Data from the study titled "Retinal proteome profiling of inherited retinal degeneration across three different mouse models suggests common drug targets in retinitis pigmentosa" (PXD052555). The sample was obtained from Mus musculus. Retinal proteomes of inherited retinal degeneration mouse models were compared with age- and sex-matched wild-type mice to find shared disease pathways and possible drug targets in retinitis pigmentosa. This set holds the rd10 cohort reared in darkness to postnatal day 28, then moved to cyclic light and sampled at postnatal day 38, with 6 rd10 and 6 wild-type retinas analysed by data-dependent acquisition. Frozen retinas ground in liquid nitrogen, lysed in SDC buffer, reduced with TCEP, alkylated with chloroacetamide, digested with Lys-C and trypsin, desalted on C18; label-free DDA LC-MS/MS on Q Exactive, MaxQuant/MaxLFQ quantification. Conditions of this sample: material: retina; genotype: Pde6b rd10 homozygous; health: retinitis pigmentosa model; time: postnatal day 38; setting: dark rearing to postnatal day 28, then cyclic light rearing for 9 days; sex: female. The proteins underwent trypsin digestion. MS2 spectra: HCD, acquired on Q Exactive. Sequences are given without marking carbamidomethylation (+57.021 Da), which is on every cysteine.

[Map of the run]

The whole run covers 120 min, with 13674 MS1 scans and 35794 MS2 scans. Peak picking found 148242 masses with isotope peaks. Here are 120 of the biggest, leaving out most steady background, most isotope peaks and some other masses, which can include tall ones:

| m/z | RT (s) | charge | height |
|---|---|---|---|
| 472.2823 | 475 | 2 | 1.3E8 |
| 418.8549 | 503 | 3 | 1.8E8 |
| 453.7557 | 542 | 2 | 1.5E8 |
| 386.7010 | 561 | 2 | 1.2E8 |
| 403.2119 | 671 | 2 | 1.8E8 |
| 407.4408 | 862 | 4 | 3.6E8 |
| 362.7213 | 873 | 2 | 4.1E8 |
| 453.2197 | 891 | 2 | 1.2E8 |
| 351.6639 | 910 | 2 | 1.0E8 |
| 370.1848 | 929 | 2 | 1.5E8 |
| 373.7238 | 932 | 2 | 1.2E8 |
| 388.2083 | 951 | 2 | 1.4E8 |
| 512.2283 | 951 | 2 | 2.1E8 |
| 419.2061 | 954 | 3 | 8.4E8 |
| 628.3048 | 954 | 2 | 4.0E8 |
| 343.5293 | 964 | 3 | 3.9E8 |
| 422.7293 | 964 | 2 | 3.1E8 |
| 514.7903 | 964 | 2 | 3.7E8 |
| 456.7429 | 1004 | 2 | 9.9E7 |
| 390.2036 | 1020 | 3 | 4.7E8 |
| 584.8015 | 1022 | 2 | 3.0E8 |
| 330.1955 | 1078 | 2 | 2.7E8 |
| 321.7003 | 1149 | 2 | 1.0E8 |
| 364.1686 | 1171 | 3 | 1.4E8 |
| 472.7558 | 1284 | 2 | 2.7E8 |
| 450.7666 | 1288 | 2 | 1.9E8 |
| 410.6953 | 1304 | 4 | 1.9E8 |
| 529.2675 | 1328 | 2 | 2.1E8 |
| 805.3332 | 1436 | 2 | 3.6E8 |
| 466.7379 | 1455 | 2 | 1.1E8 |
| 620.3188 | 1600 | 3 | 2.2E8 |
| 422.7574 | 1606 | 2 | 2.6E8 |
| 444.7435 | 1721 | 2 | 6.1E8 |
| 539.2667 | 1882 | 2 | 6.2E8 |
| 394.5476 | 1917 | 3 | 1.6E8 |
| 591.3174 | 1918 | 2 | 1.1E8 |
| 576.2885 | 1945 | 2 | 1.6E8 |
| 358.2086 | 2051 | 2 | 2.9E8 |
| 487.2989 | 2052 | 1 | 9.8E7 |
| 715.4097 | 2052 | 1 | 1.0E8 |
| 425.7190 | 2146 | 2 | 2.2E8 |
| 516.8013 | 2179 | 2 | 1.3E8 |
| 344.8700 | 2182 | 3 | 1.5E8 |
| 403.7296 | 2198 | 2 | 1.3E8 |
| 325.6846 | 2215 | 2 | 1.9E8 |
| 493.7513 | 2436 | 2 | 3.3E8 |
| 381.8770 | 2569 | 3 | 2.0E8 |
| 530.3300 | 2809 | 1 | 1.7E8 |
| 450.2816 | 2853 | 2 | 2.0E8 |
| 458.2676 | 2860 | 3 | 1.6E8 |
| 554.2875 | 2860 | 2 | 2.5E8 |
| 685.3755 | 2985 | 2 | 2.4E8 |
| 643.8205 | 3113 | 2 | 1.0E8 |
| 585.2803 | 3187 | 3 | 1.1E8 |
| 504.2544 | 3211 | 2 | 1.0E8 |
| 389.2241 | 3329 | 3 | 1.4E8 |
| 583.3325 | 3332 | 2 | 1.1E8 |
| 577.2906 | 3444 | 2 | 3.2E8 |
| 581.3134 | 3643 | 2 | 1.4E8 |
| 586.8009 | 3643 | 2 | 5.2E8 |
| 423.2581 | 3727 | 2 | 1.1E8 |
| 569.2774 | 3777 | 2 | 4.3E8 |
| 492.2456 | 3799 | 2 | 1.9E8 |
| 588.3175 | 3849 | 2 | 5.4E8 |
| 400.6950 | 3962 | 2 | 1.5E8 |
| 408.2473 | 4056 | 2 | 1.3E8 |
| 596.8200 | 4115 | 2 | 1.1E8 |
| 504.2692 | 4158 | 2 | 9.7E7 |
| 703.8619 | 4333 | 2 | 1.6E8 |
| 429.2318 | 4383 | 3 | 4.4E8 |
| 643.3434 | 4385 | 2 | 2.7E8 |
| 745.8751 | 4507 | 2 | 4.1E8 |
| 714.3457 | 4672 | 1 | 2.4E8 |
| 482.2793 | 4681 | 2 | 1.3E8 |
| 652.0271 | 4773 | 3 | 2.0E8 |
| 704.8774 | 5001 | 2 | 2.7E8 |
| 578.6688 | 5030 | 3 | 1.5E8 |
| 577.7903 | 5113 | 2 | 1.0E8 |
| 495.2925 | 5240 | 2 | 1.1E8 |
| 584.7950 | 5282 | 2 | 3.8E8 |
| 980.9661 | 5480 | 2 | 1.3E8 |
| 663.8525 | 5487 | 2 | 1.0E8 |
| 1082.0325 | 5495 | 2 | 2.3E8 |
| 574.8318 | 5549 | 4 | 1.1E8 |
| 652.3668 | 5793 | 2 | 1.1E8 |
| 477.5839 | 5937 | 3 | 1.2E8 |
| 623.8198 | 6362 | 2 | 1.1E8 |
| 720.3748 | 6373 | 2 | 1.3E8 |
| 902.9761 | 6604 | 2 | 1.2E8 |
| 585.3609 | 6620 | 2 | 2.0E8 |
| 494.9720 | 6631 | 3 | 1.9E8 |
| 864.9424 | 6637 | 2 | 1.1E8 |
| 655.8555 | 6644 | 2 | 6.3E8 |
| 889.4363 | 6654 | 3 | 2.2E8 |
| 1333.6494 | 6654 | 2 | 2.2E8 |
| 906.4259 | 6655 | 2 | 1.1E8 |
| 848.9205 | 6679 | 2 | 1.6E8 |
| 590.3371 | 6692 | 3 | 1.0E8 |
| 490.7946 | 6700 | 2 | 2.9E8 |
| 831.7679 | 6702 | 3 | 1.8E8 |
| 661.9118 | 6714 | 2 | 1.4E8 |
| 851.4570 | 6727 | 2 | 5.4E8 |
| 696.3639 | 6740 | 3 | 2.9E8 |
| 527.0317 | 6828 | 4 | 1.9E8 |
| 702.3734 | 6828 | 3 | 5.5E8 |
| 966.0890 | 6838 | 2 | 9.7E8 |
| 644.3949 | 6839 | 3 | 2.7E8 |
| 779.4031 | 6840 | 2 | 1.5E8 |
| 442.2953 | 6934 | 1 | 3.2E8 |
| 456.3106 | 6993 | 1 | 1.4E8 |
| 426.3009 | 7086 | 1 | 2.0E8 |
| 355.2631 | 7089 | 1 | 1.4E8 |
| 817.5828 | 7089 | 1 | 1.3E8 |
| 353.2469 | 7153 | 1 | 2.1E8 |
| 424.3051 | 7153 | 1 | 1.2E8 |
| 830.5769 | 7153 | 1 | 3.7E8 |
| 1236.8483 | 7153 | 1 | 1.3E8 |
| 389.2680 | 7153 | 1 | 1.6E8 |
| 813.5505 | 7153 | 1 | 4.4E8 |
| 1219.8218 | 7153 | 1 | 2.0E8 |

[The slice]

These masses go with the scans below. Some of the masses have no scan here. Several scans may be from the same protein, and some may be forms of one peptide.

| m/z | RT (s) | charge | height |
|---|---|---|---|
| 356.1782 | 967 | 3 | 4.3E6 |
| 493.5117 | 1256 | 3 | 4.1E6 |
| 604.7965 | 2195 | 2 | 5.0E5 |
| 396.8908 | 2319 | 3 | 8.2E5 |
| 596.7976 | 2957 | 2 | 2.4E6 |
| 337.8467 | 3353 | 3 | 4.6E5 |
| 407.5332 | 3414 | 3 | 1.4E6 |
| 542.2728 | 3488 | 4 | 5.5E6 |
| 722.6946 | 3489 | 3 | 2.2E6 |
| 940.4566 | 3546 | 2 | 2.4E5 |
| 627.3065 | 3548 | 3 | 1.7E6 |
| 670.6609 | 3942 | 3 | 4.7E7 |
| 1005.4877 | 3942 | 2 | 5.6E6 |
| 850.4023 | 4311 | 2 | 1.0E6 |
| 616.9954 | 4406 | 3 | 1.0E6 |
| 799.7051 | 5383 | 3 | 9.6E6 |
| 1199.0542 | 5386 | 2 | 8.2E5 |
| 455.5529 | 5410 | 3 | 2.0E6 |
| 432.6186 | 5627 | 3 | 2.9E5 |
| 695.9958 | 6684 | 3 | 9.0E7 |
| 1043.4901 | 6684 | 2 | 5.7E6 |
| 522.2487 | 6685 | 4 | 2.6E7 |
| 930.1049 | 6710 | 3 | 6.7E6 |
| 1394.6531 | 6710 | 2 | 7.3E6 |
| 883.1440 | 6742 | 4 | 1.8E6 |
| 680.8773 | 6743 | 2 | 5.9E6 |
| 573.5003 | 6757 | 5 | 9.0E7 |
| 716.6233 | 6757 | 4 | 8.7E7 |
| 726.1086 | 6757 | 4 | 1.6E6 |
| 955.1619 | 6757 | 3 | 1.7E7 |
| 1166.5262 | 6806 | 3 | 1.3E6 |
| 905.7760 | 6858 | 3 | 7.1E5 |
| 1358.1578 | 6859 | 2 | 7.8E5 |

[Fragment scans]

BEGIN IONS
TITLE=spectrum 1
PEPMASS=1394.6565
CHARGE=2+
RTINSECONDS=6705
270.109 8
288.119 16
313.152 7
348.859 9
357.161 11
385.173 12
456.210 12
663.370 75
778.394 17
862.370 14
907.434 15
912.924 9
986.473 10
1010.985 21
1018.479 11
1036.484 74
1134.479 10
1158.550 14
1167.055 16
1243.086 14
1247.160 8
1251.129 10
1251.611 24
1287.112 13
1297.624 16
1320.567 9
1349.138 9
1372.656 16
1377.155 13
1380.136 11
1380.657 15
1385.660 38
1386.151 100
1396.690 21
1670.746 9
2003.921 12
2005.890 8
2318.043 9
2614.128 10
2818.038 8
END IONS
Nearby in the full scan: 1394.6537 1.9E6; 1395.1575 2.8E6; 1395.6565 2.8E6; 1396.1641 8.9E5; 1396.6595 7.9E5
Best candidate: [Acetyl]-SSAPAPGSAPVCLTLWDEEDFQGRR
Match confidence: 0.90
Ion assignments: 270.109 = b3-18; 288.119 = b3; 313.152 = APGS internal; 357.161 = PVC internal; 385.173 = b4; 456.210 = b5; 663.370 = y5; 778.394 = y6; 907.434 = y7; 912.924 = y14(2+); 1010.985 = y16(2+); 1018.479 = y8-18; 1036.484 = y8; 1134.479 = y9-17; 1158.550 = y20-17(2+); 1167.055 = y20(2+); 1320.567 = y10-17; 1385.660 = precursor-18(2+); 1386.151 = precursor-17(2+); 2003.921 = y16-17

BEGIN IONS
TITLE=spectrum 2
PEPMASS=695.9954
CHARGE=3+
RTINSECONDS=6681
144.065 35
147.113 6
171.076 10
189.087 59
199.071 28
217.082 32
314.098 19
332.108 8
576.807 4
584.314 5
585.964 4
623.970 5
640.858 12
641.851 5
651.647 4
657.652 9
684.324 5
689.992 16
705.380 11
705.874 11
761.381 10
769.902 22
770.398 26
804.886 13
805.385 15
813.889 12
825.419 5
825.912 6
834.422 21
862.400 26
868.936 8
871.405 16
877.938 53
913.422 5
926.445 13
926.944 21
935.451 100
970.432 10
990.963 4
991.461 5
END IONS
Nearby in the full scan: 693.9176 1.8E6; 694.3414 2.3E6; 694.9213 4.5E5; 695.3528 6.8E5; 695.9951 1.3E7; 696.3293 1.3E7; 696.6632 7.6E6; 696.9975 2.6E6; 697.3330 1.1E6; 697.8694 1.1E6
Best candidate: DTDSEEEIREAFRVFDK
Match confidence: 0.99
Ion assignments: 147.113 = y1; 189.087 = a2; 199.071 = b2-18; 217.082 = b2; 314.098 = b3-18; 332.108 = b3; 584.314 = y9(2+); 623.970 = y15(3+); 640.858 = y10(2+); 657.652 = y16(3+); 689.992 = precursor-18(3+); 705.380 = y11(2+); 761.381 = y12-17(2+); 769.902 = y12(2+); 770.398 = y12(2+) 13C; 825.419 = y13-18(2+); 825.912 = y13-17(2+); 834.422 = y13(2+); 868.936 = y14-18(2+); 877.938 = y14(2+); 926.445 = y15-18(2+); 926.944 = y15-17(2+); 935.451 = y15(2+); 970.432 = b16(2+)

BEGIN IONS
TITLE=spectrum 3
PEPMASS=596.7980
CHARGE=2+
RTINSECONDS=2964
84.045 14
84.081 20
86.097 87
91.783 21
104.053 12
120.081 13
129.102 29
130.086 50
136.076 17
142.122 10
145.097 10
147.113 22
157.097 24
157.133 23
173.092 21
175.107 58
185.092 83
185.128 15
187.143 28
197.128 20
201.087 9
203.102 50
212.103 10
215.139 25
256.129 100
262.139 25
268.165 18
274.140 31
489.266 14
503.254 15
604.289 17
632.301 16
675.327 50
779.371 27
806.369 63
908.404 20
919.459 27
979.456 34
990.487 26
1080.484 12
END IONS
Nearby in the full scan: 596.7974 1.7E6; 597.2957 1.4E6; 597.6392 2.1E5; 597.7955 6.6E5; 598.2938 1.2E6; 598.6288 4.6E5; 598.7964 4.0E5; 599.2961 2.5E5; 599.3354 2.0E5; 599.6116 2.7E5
Best candidate: TTAIMADNIDK
Match confidence: 0.99
Ion assignments: 84.081 = imm(K-17); 86.097 = imm(L/I); 104.053 = imm(M); 129.102 = y1-18; 130.086 = y1-17; 145.097 = TA-28 internal; 147.113 = y1; 157.133 = AI-28 internal; 173.092 = TA internal; 175.107 = a2; 185.092 = b2-18; 185.128 = AI internal; 203.102 = b2; 256.129 = b3-18; 262.139 = y2; 274.140 = b3; 489.266 = y4; 604.289 = y5; 675.327 = y6; 806.369 = y7; 919.459 = y8; 990.487 = y9

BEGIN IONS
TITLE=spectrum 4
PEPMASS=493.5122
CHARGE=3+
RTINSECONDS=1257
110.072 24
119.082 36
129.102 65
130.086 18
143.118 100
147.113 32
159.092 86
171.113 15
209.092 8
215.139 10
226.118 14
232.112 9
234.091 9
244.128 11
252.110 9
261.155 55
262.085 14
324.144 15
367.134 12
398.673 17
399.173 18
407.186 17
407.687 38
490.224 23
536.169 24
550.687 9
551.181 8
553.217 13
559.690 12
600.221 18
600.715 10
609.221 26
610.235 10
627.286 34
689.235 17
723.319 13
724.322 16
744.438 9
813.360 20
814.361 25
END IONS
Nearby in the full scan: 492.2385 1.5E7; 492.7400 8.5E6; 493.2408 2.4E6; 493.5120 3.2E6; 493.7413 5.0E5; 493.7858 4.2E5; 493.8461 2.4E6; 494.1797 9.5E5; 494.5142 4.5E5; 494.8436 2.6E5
Best candidate: TCVADESAANCDK plus a calcium ion in place of two protons (+37.947 Da), site not determined
Match confidence: 0.40
Ion assignments: 129.102 = y1-18; 130.086 = y1-17; 147.113 = y1; 234.091 = a2; 244.128 = y2-18; 262.085 = b2; 550.687 = y10-18(2+); 551.181 = y10-17(2+); 559.690 = y10(2+); 600.221 = y11-18(2+); 600.715 = y11-17(2+); 609.221 = y11(2+); 689.235 = y12(2+)

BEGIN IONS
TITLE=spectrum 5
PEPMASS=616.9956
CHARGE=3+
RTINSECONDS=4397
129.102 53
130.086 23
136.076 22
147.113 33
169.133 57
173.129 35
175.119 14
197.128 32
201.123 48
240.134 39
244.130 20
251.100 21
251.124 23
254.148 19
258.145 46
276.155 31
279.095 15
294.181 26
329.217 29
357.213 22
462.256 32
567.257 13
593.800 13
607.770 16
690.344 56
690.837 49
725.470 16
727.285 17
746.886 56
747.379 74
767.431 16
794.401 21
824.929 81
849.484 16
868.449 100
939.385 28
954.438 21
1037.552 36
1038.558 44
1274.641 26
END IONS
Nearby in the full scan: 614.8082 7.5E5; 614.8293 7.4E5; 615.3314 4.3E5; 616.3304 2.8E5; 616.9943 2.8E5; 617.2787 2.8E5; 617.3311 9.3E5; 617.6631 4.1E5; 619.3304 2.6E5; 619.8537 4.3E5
Best candidate: ISGVIGPYRETVDSVEK
Match confidence: 0.99
Ion assignments: 129.102 = y1-18; 130.086 = y1-17; 136.076 = imm(Y); 147.113 = y1; 173.129 = a2; 201.123 = b2; 240.134 = b3-18; 244.130 = SGV internal; 258.145 = b3; 276.155 = y2; 329.217 = a4; 357.213 = b4; 462.256 = y4; 690.344 = y12(2+); 746.886 = y13(2+); 824.929 = y15(2+); 868.449 = y16(2+)

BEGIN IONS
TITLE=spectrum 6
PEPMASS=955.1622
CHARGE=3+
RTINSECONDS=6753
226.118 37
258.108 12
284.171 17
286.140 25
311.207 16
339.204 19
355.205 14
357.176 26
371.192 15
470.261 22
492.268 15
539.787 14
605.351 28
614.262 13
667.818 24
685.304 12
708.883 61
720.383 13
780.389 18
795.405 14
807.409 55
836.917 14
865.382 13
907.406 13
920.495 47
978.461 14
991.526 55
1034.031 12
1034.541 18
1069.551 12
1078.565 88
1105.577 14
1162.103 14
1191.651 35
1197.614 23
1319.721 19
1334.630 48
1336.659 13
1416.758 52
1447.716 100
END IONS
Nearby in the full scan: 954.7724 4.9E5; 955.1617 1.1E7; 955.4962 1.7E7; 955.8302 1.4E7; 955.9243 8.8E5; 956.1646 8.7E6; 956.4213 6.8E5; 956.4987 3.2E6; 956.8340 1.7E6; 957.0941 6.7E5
Best candidate: VADALANAAGHLDDLPGALSALSDLHAHK
Match confidence: 0.99
Ion assignments: 226.118 = PGA internal; 258.108 = ADA internal; 284.171 = y2; 286.140 = b3; 339.204 = LPGA internal; 355.205 = y3; 357.176 = b4; 371.192 = ADAL internal; 470.261 = b5; 492.268 = y4; 539.787 = y10(2+); 605.351 = y5; 667.818 = b14(2+); 708.883 = y14(2+); 720.383 = y6; 780.389 = b9-17; 807.409 = y7; 836.917 = b18(2+); 920.495 = y8; 991.526 = y9; 1034.031 = y20(2+); 1034.541 = y20(2+) 13C; 1069.551 = y21(2+); 1078.565 = y10; 1162.103 = y23(2+); 1191.651 = y11; 1197.614 = y24(2+); 1334.630 = b14; 1416.758 = y14; 1447.716 = b15

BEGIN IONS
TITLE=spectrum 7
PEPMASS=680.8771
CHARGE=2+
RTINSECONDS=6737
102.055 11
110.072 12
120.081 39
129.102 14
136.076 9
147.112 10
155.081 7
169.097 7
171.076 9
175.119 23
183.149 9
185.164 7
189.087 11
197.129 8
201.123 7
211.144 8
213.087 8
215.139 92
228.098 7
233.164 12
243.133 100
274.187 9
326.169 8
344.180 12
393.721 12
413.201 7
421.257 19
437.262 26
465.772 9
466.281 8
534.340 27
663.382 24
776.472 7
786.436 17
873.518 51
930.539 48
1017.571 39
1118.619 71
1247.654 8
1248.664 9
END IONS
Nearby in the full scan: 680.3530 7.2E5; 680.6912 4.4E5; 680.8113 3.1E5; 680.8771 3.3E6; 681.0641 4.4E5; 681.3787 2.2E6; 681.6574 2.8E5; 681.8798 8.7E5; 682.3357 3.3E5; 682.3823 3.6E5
Best candidate: IETSGPLELFVR
Match confidence: 0.99
Ion assignments: 102.055 = imm(E); 120.081 = imm(F); 155.081 = GP internal; 171.076 = TS-18 internal; 175.119 = y1; 183.149 = PL-28 internal; 189.087 = TS internal; 211.144 = PL internal; 215.139 = a2; 243.133 = b2; 274.187 = y2; 326.169 = b3-18; 344.180 = b3; 413.201 = b4-18; 421.257 = y3; 437.262 = y7(2+); 465.772 = y8(2+); 534.340 = y4; 663.382 = y5; 776.472 = y6; 873.518 = y7; 930.539 = y8; 1017.571 = y9; 1118.619 = y10; 1247.654 = y11; 1248.664 = y11 13C

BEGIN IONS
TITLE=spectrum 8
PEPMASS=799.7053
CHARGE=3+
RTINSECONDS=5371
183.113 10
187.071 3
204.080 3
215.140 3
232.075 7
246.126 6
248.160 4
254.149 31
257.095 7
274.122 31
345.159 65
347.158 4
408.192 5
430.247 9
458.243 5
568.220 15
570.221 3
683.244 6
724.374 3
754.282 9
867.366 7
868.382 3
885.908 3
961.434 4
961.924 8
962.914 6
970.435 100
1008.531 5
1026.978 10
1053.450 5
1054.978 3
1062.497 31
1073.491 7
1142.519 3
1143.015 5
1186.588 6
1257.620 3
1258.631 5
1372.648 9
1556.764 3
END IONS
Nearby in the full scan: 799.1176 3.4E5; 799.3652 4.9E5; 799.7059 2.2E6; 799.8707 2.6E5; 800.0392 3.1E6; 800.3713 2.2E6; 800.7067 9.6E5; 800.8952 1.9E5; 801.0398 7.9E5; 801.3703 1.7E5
Best candidate: LCAIPNLRENYGELADCCTK
Match confidence: 0.99
Ion assignments: 187.071 = GE internal; 204.080 = CA-28 internal; 232.075 = CA internal; 246.126 = a2; 248.160 = y2; 274.122 = b2; 345.159 = b3; 408.192 = y3; 430.247 = a4; 458.243 = b4; 568.220 = y4; 683.244 = y5; 724.374 = PNLREN internal; 754.282 = y6; 867.366 = y7; 961.434 = y16-18(2+); 961.924 = y16-17(2+); 970.435 = y16(2+); 1026.978 = y17(2+); 1062.497 = y18(2+); 1142.519 = y19(2+); 1143.015 = y19(2+) 13C

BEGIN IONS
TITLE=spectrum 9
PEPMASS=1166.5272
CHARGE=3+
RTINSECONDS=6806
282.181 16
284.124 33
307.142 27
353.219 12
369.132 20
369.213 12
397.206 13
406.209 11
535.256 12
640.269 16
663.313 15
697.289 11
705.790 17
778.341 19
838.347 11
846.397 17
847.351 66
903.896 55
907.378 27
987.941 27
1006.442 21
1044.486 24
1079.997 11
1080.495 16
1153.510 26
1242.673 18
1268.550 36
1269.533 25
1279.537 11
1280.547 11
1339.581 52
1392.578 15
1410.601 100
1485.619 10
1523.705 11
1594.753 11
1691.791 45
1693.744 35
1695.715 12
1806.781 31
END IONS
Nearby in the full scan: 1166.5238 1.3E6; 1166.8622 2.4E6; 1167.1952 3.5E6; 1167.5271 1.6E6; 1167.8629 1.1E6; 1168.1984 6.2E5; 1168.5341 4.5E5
Best candidate: AHCLSEVEHDTMPADLPAIAADFVEDQEVCK
Match confidence: 0.99
Ion assignments: 282.181 = LPA internal; 284.124 = PAD internal; 307.142 = y2; 353.219 = PAIA internal; 369.132 = b3; 397.206 = PADL internal; 406.209 = y3; 535.256 = y4; 640.269 = b11(2+); 663.313 = y5; 697.289 = y12-17(2+); 705.790 = b12(2+); 778.341 = y6; 838.347 = b15-18(2+); 846.397 = y15(2+); 847.351 = b15(2+); 903.896 = b16(2+); 907.378 = y7; 987.941 = b18(2+); 1006.442 = y8; 1044.486 = b19(2+); 1079.997 = b20(2+); 1080.495 = b20(2+) 13C; 1153.510 = y9; 1268.550 = y10; 1279.537 = b11; 1280.547 = b11 13C; 1339.581 = y11; 1392.578 = b12-18; 1410.601 = b12; 1523.705 = y13; 1594.753 = y14; 1691.791 = y15; 1806.781 = b16

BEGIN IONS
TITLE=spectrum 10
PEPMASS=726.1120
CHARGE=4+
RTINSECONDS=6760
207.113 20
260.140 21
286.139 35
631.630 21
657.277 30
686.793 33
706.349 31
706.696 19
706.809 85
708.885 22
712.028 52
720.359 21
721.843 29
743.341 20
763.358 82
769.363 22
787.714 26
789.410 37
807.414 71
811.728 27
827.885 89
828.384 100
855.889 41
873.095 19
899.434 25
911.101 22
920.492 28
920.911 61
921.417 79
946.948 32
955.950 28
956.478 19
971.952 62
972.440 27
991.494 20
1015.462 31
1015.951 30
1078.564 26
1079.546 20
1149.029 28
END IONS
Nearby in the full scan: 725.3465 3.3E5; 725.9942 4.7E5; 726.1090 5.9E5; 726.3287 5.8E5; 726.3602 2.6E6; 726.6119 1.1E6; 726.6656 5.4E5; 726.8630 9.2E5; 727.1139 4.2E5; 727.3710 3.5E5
Best candidate: VADALANAAGHLDDLPGALSALSDLHAHK with a potassium ion in place of a proton (+37.956 Da) (unlocalised)
Match confidence: 0.40
Ion assignments: 286.139 = b3; 686.793 = b14(2+); 708.885 = y14(2+); 721.843 = precursor-17(4+); 743.341 = b15(2+); 787.714 = y23(3+); 789.410 = y7-18; 807.414 = y7; 855.889 = b18(2+); 899.434 = y17(2+); 911.101 = y27(3+); 920.492 = y8; 946.948 = b20-18(2+); 955.950 = b20(2+); 991.494 = b11; 1078.564 = y10; 1079.546 = y21-18(2+); 1149.029 = b24(2+)

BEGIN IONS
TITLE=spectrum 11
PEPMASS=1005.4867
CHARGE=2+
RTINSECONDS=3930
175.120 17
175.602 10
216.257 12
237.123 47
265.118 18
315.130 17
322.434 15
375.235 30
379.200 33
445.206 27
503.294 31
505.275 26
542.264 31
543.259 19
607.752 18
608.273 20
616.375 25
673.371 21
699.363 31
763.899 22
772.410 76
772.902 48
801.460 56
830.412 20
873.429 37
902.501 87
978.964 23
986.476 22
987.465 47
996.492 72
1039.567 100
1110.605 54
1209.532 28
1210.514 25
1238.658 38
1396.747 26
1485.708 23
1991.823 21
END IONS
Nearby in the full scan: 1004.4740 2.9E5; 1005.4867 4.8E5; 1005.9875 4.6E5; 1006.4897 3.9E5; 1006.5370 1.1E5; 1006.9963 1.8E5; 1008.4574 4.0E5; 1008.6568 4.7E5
Best candidate: TYSDFGTQAHTGQLQSIR
Match confidence: 0.99
Ion assignments: 175.120 = y1; 237.123 = a2; 265.118 = b2; 375.235 = y3; 503.294 = y4; 616.375 = y5; 763.899 = y14-17(2+); 772.410 = y14(2+); 801.460 = y7; 873.429 = y16(2+); 902.501 = y8; 996.492 = precursor-18(2+); 1039.567 = y9; 1110.605 = y10; 1209.532 = b11; 1238.658 = y11; 1396.747 = y13

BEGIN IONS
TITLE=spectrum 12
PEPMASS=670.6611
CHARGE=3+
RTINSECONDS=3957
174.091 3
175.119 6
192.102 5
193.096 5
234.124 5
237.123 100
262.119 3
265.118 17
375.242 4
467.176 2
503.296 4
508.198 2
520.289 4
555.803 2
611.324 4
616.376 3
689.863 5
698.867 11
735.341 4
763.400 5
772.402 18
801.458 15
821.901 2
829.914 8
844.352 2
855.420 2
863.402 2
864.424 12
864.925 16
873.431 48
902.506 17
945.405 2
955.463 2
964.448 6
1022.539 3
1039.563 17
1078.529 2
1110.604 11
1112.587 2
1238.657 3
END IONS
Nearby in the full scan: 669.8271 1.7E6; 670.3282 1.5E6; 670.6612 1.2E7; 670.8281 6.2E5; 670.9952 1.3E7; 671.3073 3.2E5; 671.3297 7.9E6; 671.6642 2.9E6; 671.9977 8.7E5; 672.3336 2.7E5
The same neutral mass as scan 11, at another charge and at about the same time. Recurring here: that scan's y5, y7, y8, y9, y10, y11, y14(2+) and y16(2+).
Best candidate: TYSDFGTQAHTGQLQSIR
Match confidence: 0.99
Ion assignments: 175.119 = y1; 237.123 = a2; 265.118 = b2; 467.176 = b4; 503.296 = y4; 520.289 = y9(2+); 555.803 = y10(2+); 611.324 = y11-17(2+); 616.376 = y5; 689.863 = y13-18(2+); 698.867 = y13(2+); 763.400 = y14-18(2+); 772.402 = y14(2+); 801.458 = y7; 829.914 = y15(2+); 864.424 = y16-18(2+); 864.925 = y16-17(2+); 873.431 = y16(2+); 902.506 = y8; 1022.539 = y9-17; 1039.563 = y9; 1110.604 = y10; 1238.657 = y11

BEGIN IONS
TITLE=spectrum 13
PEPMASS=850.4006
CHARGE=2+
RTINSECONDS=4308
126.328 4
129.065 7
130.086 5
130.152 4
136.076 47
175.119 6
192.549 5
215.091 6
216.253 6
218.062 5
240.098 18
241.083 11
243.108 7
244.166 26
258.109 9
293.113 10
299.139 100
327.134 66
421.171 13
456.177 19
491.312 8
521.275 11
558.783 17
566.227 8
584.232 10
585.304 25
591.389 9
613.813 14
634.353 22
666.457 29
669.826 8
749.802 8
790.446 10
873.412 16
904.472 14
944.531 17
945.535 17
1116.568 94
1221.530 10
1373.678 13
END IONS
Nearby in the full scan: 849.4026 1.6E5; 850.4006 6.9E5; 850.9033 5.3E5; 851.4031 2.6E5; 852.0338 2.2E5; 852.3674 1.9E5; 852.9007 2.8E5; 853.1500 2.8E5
Best candidate: YYEQPDNGVLNYPK
Match confidence: 0.99
Ion assignments: 130.086 = y1-17; 136.076 = imm(Y); 240.098 = EQ-18 internal; 244.166 = y2; 258.109 = EQ internal; 293.113 = YE internal; 299.139 = a2; 327.134 = b2; 421.171 = YEQ internal; 456.177 = b3; 521.275 = y4; 558.783 = y10(2+); 566.227 = b4-18; 584.232 = b4; 613.813 = y11-18(2+); 634.353 = y5; 790.446 = y7; 904.472 = y8; 1116.568 = y10; 1373.678 = y12

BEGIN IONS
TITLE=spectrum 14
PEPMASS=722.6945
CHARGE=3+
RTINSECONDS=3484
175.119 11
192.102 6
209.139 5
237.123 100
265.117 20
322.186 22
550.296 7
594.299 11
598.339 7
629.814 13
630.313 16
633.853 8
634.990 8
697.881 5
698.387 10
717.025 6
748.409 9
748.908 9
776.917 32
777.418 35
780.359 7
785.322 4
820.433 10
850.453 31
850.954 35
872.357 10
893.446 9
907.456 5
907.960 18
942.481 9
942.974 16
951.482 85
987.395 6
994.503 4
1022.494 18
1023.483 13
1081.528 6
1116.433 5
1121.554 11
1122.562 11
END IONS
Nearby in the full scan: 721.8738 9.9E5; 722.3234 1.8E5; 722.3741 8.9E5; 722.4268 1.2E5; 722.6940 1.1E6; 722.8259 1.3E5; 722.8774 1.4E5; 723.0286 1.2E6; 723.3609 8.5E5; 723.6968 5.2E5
Relative to scan 12, the neutral mass is about 156.10 Da heavier. Shared peaks include that scan's b2 and y1. Shifted by that mass, divided by the ion's charge: that scan's y9(2+) to 598.339 (y10(2+) here), y10(2+) to 633.853 (y11(2+) here), y13(2+) to 776.917 (y14(2+) here), y14(2+) to 850.453 (y15(2+) here), y15(2+) to 907.960 (y16(2+) here).
Best candidate: TYSDFGTQAHTGQLQSIRR
Match confidence: 0.99
Ion assignments: 175.119 = y1; 237.123 = a2; 265.117 = b2; 598.339 = y10(2+); 633.853 = y11(2+); 697.881 = y12(2+); 717.025 = precursor-17(3+); 748.409 = y13(2+); 748.908 = y13(2+) 13C; 776.917 = y14(2+); 777.418 = y14(2+) 13C; 850.453 = y15(2+); 850.954 = y15(2+) 13C; 907.960 = y16(2+); 942.481 = y17-18(2+); 942.974 = y17-17(2+); 951.482 = y17(2+)
Probably co-isolated: IAHVELADAGQYR, charge 2, m/z 721.87; its peaks: 322.186 = b3; 550.296 = b5; 594.299 = y5; 780.359 = y7; 893.446 = y8; 1022.494 = y9; 1121.554 = y10

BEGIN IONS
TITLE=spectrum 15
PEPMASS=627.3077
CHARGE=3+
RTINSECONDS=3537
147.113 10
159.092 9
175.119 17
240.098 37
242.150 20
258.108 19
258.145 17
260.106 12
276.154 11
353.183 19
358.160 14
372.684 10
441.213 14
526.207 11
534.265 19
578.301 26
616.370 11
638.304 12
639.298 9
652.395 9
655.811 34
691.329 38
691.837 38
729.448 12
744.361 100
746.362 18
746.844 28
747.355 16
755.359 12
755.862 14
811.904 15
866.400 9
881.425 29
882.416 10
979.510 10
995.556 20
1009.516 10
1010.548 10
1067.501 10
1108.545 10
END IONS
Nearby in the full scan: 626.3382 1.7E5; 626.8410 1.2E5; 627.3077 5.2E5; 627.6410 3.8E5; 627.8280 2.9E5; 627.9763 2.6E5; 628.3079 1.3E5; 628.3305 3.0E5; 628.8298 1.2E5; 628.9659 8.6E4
Best candidate: EQLQAGWSVHPGAQTDR
Match confidence: 0.99
Ion assignments: 159.092 = imm(W); 175.119 = y1; 240.098 = b2-18; 242.150 = QL internal; 258.108 = b2; 353.183 = b3-18; 372.684 = y7(2+); 441.213 = y8(2+); 534.265 = y10(2+); 655.811 = y12(2+); 691.329 = y13(2+); 691.837 = y13(2+) 13C; 744.361 = y7; 746.362 = y14-18(2+); 746.844 = y14-17(2+); 755.359 = y14(2+); 755.862 = y14(2+) 13C; 811.904 = y15(2+); 881.425 = y8; 882.416 = b8-18

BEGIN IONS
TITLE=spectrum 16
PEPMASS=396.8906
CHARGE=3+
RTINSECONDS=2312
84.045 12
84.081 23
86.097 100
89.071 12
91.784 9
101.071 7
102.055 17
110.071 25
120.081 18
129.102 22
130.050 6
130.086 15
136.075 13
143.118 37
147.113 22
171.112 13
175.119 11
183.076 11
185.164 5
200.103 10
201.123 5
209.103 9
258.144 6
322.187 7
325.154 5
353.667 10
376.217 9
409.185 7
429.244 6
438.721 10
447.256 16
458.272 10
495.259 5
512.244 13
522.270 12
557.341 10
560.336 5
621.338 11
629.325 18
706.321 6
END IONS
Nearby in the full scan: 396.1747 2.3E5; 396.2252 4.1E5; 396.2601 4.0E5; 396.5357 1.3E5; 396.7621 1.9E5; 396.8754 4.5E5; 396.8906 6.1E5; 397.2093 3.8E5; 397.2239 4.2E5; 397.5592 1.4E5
Best candidate: ERLTELATQK
Match confidence: 0.90
Ion assignments: 84.045 = imm(E-18); 84.081 = imm(K-17); 86.097 = imm(L/I); 101.071 = imm(Q); 102.055 = a1; 129.102 = y1-18; 130.086 = y1-17; 147.113 = y1; 258.144 = y2-17; 376.217 = y3; 429.244 = y4-18; 447.256 = y4; 560.336 = y5; 629.325 = b5

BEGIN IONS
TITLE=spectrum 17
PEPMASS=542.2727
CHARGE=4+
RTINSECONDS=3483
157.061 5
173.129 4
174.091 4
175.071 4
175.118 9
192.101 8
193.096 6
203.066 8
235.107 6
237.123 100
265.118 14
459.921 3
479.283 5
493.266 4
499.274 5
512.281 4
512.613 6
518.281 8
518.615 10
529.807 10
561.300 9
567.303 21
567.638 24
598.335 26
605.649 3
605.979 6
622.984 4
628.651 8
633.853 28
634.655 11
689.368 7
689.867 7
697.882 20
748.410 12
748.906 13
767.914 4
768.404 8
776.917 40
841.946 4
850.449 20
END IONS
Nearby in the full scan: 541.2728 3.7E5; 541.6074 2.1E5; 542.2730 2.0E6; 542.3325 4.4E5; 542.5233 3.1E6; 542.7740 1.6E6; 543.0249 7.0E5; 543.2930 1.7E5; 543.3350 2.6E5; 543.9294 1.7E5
The same neutral mass as scan 14, in a different charge state and at about the same time. Shared peaks include that scan's b2, y1, y10(2+), y11(2+), y12(2+), y13(2+), y14(2+) and y15(2+).
Best candidate: TYSDFGTQAHTGQLQSIRR
Match confidence: 0.99
Ion assignments: 175.071 = SD-28 internal; 175.118 = y1; 203.066 = SD internal; 237.123 = a2; 265.118 = b2; 479.283 = y8(2+); 499.274 = y13(3+); 518.281 = y14(3+); 518.615 = y14(3+) 13C; 529.807 = y9(2+); 567.303 = y15(3+); 567.638 = y15(3+) 13C; 598.335 = y10(2+); 605.649 = y16(3+); 605.979 = y16(3+) 13C; 633.853 = y11(2+); 634.655 = y17(3+); 689.368 = y12-17(2+); 689.867 = y12-17(2+) 13C; 697.882 = y12(2+); 748.410 = y13(2+); 748.906 = y13(2+) 13C; 767.914 = y14-18(2+); 768.404 = y14-17(2+); 776.917 = y14(2+); 841.946 = y15-17(2+); 850.449 = y15(2+)

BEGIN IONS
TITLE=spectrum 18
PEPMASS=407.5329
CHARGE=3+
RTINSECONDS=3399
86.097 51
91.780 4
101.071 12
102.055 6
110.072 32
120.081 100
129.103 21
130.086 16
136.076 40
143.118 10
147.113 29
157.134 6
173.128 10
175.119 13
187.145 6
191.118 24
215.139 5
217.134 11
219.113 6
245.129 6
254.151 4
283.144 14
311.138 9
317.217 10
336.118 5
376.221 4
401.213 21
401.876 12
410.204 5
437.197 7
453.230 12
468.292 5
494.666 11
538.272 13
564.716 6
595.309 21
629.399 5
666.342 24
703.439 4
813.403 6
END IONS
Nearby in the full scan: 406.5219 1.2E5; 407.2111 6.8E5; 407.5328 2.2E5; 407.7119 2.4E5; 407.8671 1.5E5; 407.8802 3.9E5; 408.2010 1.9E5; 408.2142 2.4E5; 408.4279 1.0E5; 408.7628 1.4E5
Best candidate: PFYFQHPER
Match confidence: 0.99
Ion assignments: 101.071 = imm(Q); 102.055 = imm(E); 110.072 = imm(H); 120.081 = imm(F); 136.076 = imm(Y); 175.119 = y1; 217.134 = a2; 245.129 = b2; 283.144 = FY-28 internal; 311.138 = FY internal; 401.213 = y3; 538.272 = y4; 666.342 = y5; 813.403 = y6

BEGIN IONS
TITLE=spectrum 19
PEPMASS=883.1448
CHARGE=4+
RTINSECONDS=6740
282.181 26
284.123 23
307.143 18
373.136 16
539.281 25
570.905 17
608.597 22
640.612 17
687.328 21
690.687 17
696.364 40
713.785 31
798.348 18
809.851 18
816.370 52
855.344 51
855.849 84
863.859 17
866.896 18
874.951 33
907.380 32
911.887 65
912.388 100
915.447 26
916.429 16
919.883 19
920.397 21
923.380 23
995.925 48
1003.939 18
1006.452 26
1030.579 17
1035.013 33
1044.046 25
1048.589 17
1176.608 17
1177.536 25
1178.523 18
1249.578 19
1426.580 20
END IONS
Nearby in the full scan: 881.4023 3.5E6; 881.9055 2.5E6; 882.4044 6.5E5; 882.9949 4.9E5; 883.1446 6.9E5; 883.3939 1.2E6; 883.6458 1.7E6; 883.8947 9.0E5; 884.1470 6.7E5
Best candidate: AHCLSEVEHDTM[Dioxidation]PADLPAIAADFVEDQEVCK
Match confidence: 0.35
Ion assignments: 307.143 = y2; 907.380 = y7; 919.883 = b16(2+); 1003.939 = b18(2+); 1006.452 = y8

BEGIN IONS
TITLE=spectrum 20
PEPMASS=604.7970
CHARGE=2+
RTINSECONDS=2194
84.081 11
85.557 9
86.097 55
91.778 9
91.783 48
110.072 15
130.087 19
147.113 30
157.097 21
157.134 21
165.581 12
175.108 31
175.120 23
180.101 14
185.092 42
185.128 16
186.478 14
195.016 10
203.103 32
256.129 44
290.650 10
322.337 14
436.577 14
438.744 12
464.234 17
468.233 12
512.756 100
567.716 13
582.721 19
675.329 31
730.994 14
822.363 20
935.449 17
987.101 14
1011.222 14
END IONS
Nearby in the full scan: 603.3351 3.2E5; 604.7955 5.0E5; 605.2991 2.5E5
Relative to scan 3, this peptide measures about 16.00 Da heavier. Shared peaks include that scan's b2, y1 and y6. Shifted by that mass: that scan's y7 to 822.363, y8 to 935.449.
Best candidate: TTAIM[Oxidation]ADNIDK
Match confidence: 0.99
Ion assignments: 84.081 = imm(K-17); 86.097 = imm(L/I); 130.087 = y1-17; 147.113 = y1; 157.134 = AI-28 internal; 175.108 = a2; 185.092 = b2-18; 185.128 = AI internal; 203.103 = b2; 256.129 = b3-18; 468.233 = y8(2+); 675.329 = y6; 822.363 = y7; 935.449 = y8

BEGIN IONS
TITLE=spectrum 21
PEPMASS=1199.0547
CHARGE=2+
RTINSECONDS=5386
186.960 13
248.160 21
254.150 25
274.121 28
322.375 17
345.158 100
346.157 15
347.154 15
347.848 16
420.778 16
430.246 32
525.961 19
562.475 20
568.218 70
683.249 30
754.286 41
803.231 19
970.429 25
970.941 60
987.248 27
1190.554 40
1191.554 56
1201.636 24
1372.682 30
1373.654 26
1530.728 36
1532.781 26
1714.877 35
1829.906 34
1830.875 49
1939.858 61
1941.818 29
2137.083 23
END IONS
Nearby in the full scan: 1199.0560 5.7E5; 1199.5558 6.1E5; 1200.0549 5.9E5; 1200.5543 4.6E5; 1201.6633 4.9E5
Same neutral mass as scan 8, at another charge and at about the same time. The peaks in common include that scan's b2, b3, y2, y4, y5, y6 and y16(2+).
Best candidate: LCAIPNLRENYGELADCCTK
Match confidence: 0.90
Ion assignments: 248.160 = y2; 274.121 = b2; 345.158 = b3; 568.218 = y4; 683.249 = y5; 754.286 = y6; 970.429 = y16(2+); 1190.554 = precursor-17(2+); 1530.728 = b13; 1714.877 = b15; 1829.906 = b16; 1939.858 = y16

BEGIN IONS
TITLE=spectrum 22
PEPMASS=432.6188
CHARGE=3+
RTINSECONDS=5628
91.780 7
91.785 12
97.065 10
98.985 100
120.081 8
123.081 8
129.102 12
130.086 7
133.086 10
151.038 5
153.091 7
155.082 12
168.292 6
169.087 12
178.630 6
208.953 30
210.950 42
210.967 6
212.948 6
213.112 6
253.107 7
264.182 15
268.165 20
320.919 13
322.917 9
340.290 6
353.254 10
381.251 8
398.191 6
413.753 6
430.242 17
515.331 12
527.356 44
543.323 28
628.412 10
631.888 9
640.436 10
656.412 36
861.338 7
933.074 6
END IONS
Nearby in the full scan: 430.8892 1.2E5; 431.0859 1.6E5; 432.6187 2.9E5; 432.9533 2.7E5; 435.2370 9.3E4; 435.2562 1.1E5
Best candidate: RTTALLLPGIIK
Match confidence: 0.90
Ion assignments: 129.102 = y1-18; 130.086 = y1-17; 178.630 = y3-17(2+); 264.182 = y5(2+); 268.165 = LPG internal; 381.251 = LLPG internal; 430.242 = b4; 515.331 = a5; 527.356 = y5; 543.323 = b5; 628.412 = a6; 640.436 = y6; 656.412 = b6

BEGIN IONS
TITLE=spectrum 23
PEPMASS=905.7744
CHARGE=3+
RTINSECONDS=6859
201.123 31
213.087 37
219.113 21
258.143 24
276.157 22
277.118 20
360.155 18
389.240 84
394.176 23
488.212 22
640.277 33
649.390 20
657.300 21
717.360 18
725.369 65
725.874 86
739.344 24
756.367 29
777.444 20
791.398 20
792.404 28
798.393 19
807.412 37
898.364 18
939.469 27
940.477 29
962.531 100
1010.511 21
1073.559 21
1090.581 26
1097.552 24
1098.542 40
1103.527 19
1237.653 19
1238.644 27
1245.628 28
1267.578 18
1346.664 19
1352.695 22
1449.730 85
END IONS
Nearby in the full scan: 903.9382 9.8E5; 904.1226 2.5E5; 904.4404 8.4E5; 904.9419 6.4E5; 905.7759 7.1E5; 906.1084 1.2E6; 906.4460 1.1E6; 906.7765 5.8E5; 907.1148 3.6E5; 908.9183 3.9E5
Best candidate: VENGAWVAFEYPDFQGQQFILEK
Match confidence: 0.99
Ion assignments: 201.123 = a2; 213.087 = PD internal; 219.113 = AF internal; 258.143 = y2-18; 276.157 = y2; 277.118 = FE internal; 360.155 = PDF internal; 389.240 = y3; 488.212 = PDFQ internal; 640.277 = b6-17; 649.390 = y5; 657.300 = b6; 725.369 = y12(2+); 725.874 = y12(2+) 13C; 739.344 = b7-17; 756.367 = b7; 777.444 = y6; 798.393 = y13-17(2+); 962.531 = y8; 1073.559 = y9-17; 1090.581 = y9; 1103.527 = b10; 1237.653 = y10; 1352.695 = y11; 1449.730 = y12

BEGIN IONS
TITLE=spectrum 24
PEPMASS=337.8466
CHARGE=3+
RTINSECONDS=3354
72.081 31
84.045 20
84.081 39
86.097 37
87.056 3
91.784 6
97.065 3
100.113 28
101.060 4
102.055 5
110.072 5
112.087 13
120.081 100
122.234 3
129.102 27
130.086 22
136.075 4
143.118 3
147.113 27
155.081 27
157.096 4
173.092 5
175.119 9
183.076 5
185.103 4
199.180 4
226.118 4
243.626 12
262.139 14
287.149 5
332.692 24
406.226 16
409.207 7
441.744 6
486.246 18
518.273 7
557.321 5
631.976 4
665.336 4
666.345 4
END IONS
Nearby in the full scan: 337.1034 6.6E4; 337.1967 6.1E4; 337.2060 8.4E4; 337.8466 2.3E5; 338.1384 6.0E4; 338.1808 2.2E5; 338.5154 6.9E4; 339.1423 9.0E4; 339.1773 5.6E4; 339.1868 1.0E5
Best candidate: EAFRVFDK
Match confidence: 0.99
Ion assignments: 72.081 = imm(V); 84.045 = imm(E-18); 84.081 = imm(K-17); 102.055 = a1; 112.087 = imm(R-17); 120.081 = imm(F); 129.102 = y1-18; 130.086 = y1-17; 147.113 = y1; 173.092 = a2; 183.076 = b2-18; 243.626 = b4-18(2+); 262.139 = y2; 332.692 = y5(2+); 406.226 = y6(2+); 409.207 = y3; 441.744 = y7(2+); 486.246 = b4-18; 518.273 = RVFD internal

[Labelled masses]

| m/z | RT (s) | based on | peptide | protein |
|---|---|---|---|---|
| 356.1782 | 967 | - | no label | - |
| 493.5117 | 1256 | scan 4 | TCVADESAANCDK and a calcium ion in place of two protons (+37.947 Da), position not fixed by the fragments (only a guess) | Alb, if the peptide is right |
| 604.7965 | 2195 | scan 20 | TTAIM[Oxidation]ADNIDK | Obp1b |
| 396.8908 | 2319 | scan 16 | ERLTELATQK | Obp1b |
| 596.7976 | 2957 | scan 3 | TTAIMADNIDK | Obp1b |
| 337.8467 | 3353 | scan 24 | EAFRVFDK | Calm1 (or a close relative) |
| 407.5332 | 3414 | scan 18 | PFYFQHPER | Lamb1 |
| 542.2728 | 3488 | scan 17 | TYSDFGTQAHTGQLQSIRR | Cryba2 |
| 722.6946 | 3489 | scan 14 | TYSDFGTQAHTGQLQSIRR | Cryba2 |
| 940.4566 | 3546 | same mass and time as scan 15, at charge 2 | EQLQAGWSVHPGAQTDR | Rph3a |
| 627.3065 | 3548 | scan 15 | EQLQAGWSVHPGAQTDR | Rph3a |
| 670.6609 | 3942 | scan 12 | TYSDFGTQAHTGQLQSIR | Cryba2 |
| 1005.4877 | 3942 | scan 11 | TYSDFGTQAHTGQLQSIR | Cryba2 |
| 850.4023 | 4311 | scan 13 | YYEQPDNGVLNYPK | Atp1b2 |
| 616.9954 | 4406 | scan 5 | ISGVIGPYRETVDSVEK | Lamb1 |
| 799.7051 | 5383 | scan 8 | LCAIPNLRENYGELADCCTK | Alb |
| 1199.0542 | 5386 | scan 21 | LCAIPNLRENYGELADCCTK | Alb |
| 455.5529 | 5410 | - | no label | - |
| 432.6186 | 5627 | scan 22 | RTTALLLPGIIK | Gucy1a1 |
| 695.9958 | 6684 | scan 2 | DTDSEEEIREAFRVFDK | Calm1 (or a close relative) |
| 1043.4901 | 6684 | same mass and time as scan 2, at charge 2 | DTDSEEEIREAFRVFDK | Calm1 (or a close relative) |
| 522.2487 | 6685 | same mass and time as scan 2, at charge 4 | DTDSEEEIREAFRVFDK | Calm1 (or a close relative) |
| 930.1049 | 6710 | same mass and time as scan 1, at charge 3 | [Acetyl]-SSAPAPGSAPVCLTLWDEEDFQGRR | Cryba2 |
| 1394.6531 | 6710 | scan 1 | [Acetyl]-SSAPAPGSAPVCLTLWDEEDFQGRR | Cryba2 |
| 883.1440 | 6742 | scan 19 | AHCLSEVEHDTM[Dioxidation]PADLPAIAADFVEDQEVCK (only a guess) | Alb, if the peptide is right |
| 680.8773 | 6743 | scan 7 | IETSGPLELFVR | Obp1b |
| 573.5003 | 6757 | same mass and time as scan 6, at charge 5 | VADALANAAGHLDDLPGALSALSDLHAHK | a variant or close relative of Hba |
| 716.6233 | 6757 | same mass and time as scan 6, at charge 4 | VADALANAAGHLDDLPGALSALSDLHAHK | a variant or close relative of Hba |
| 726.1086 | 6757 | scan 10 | VADALANAAGHLDDLPGALSALSDLHAHK plus a potassium ion in place of a proton (+37.956 Da), site not determined (only a guess) | a variant or close relative of Hba, if the peptide is right |
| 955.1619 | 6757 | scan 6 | VADALANAAGHLDDLPGALSALSDLHAHK | a variant or close relative of Hba |
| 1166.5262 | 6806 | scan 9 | AHCLSEVEHDTMPADLPAIAADFVEDQEVCK | Alb |
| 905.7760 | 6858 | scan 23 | VENGAWVAFEYPDFQGQQFILEK | Cryba2 |
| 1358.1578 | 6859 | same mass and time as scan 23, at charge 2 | VENGAWVAFEYPDFQGQQFILEK | Cryba2 |

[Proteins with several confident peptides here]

- Scans 1, 11, 12, 14, 17 and 23: 4 peptides of Beta-crystallin A2 (Cryba2, Q9JJV1). These scans cover residues 2-26, 50-72 and 176-194 of its 197 residues.
- Scans 2 and 24: 2 peptides of Calmodulin-1 (Calm1, P0DP26). These scans cover residues 79-95 of its 149 residues. Each could also come from a close relative.
- Scans 3, 7, 16 and 20: 3 peptides of Odorant-binding protein 1b (Obp1b, A2AEP0). These scans cover residues 31-53 and 144-153 of its 171 residues.
- Scans 5 and 18: 2 peptides of Laminin subunit beta-1 (Lamb1, P02469). These scans cover residues 379-387 and 1209-1225 of its 1786 residues.
- Scans 8, 9 and 21: 2 peptides of Albumin (Alb, P07724). These scans cover residues 98-117 and 311-341 of its 608 residues. Scans 4 and 19 may belong here too.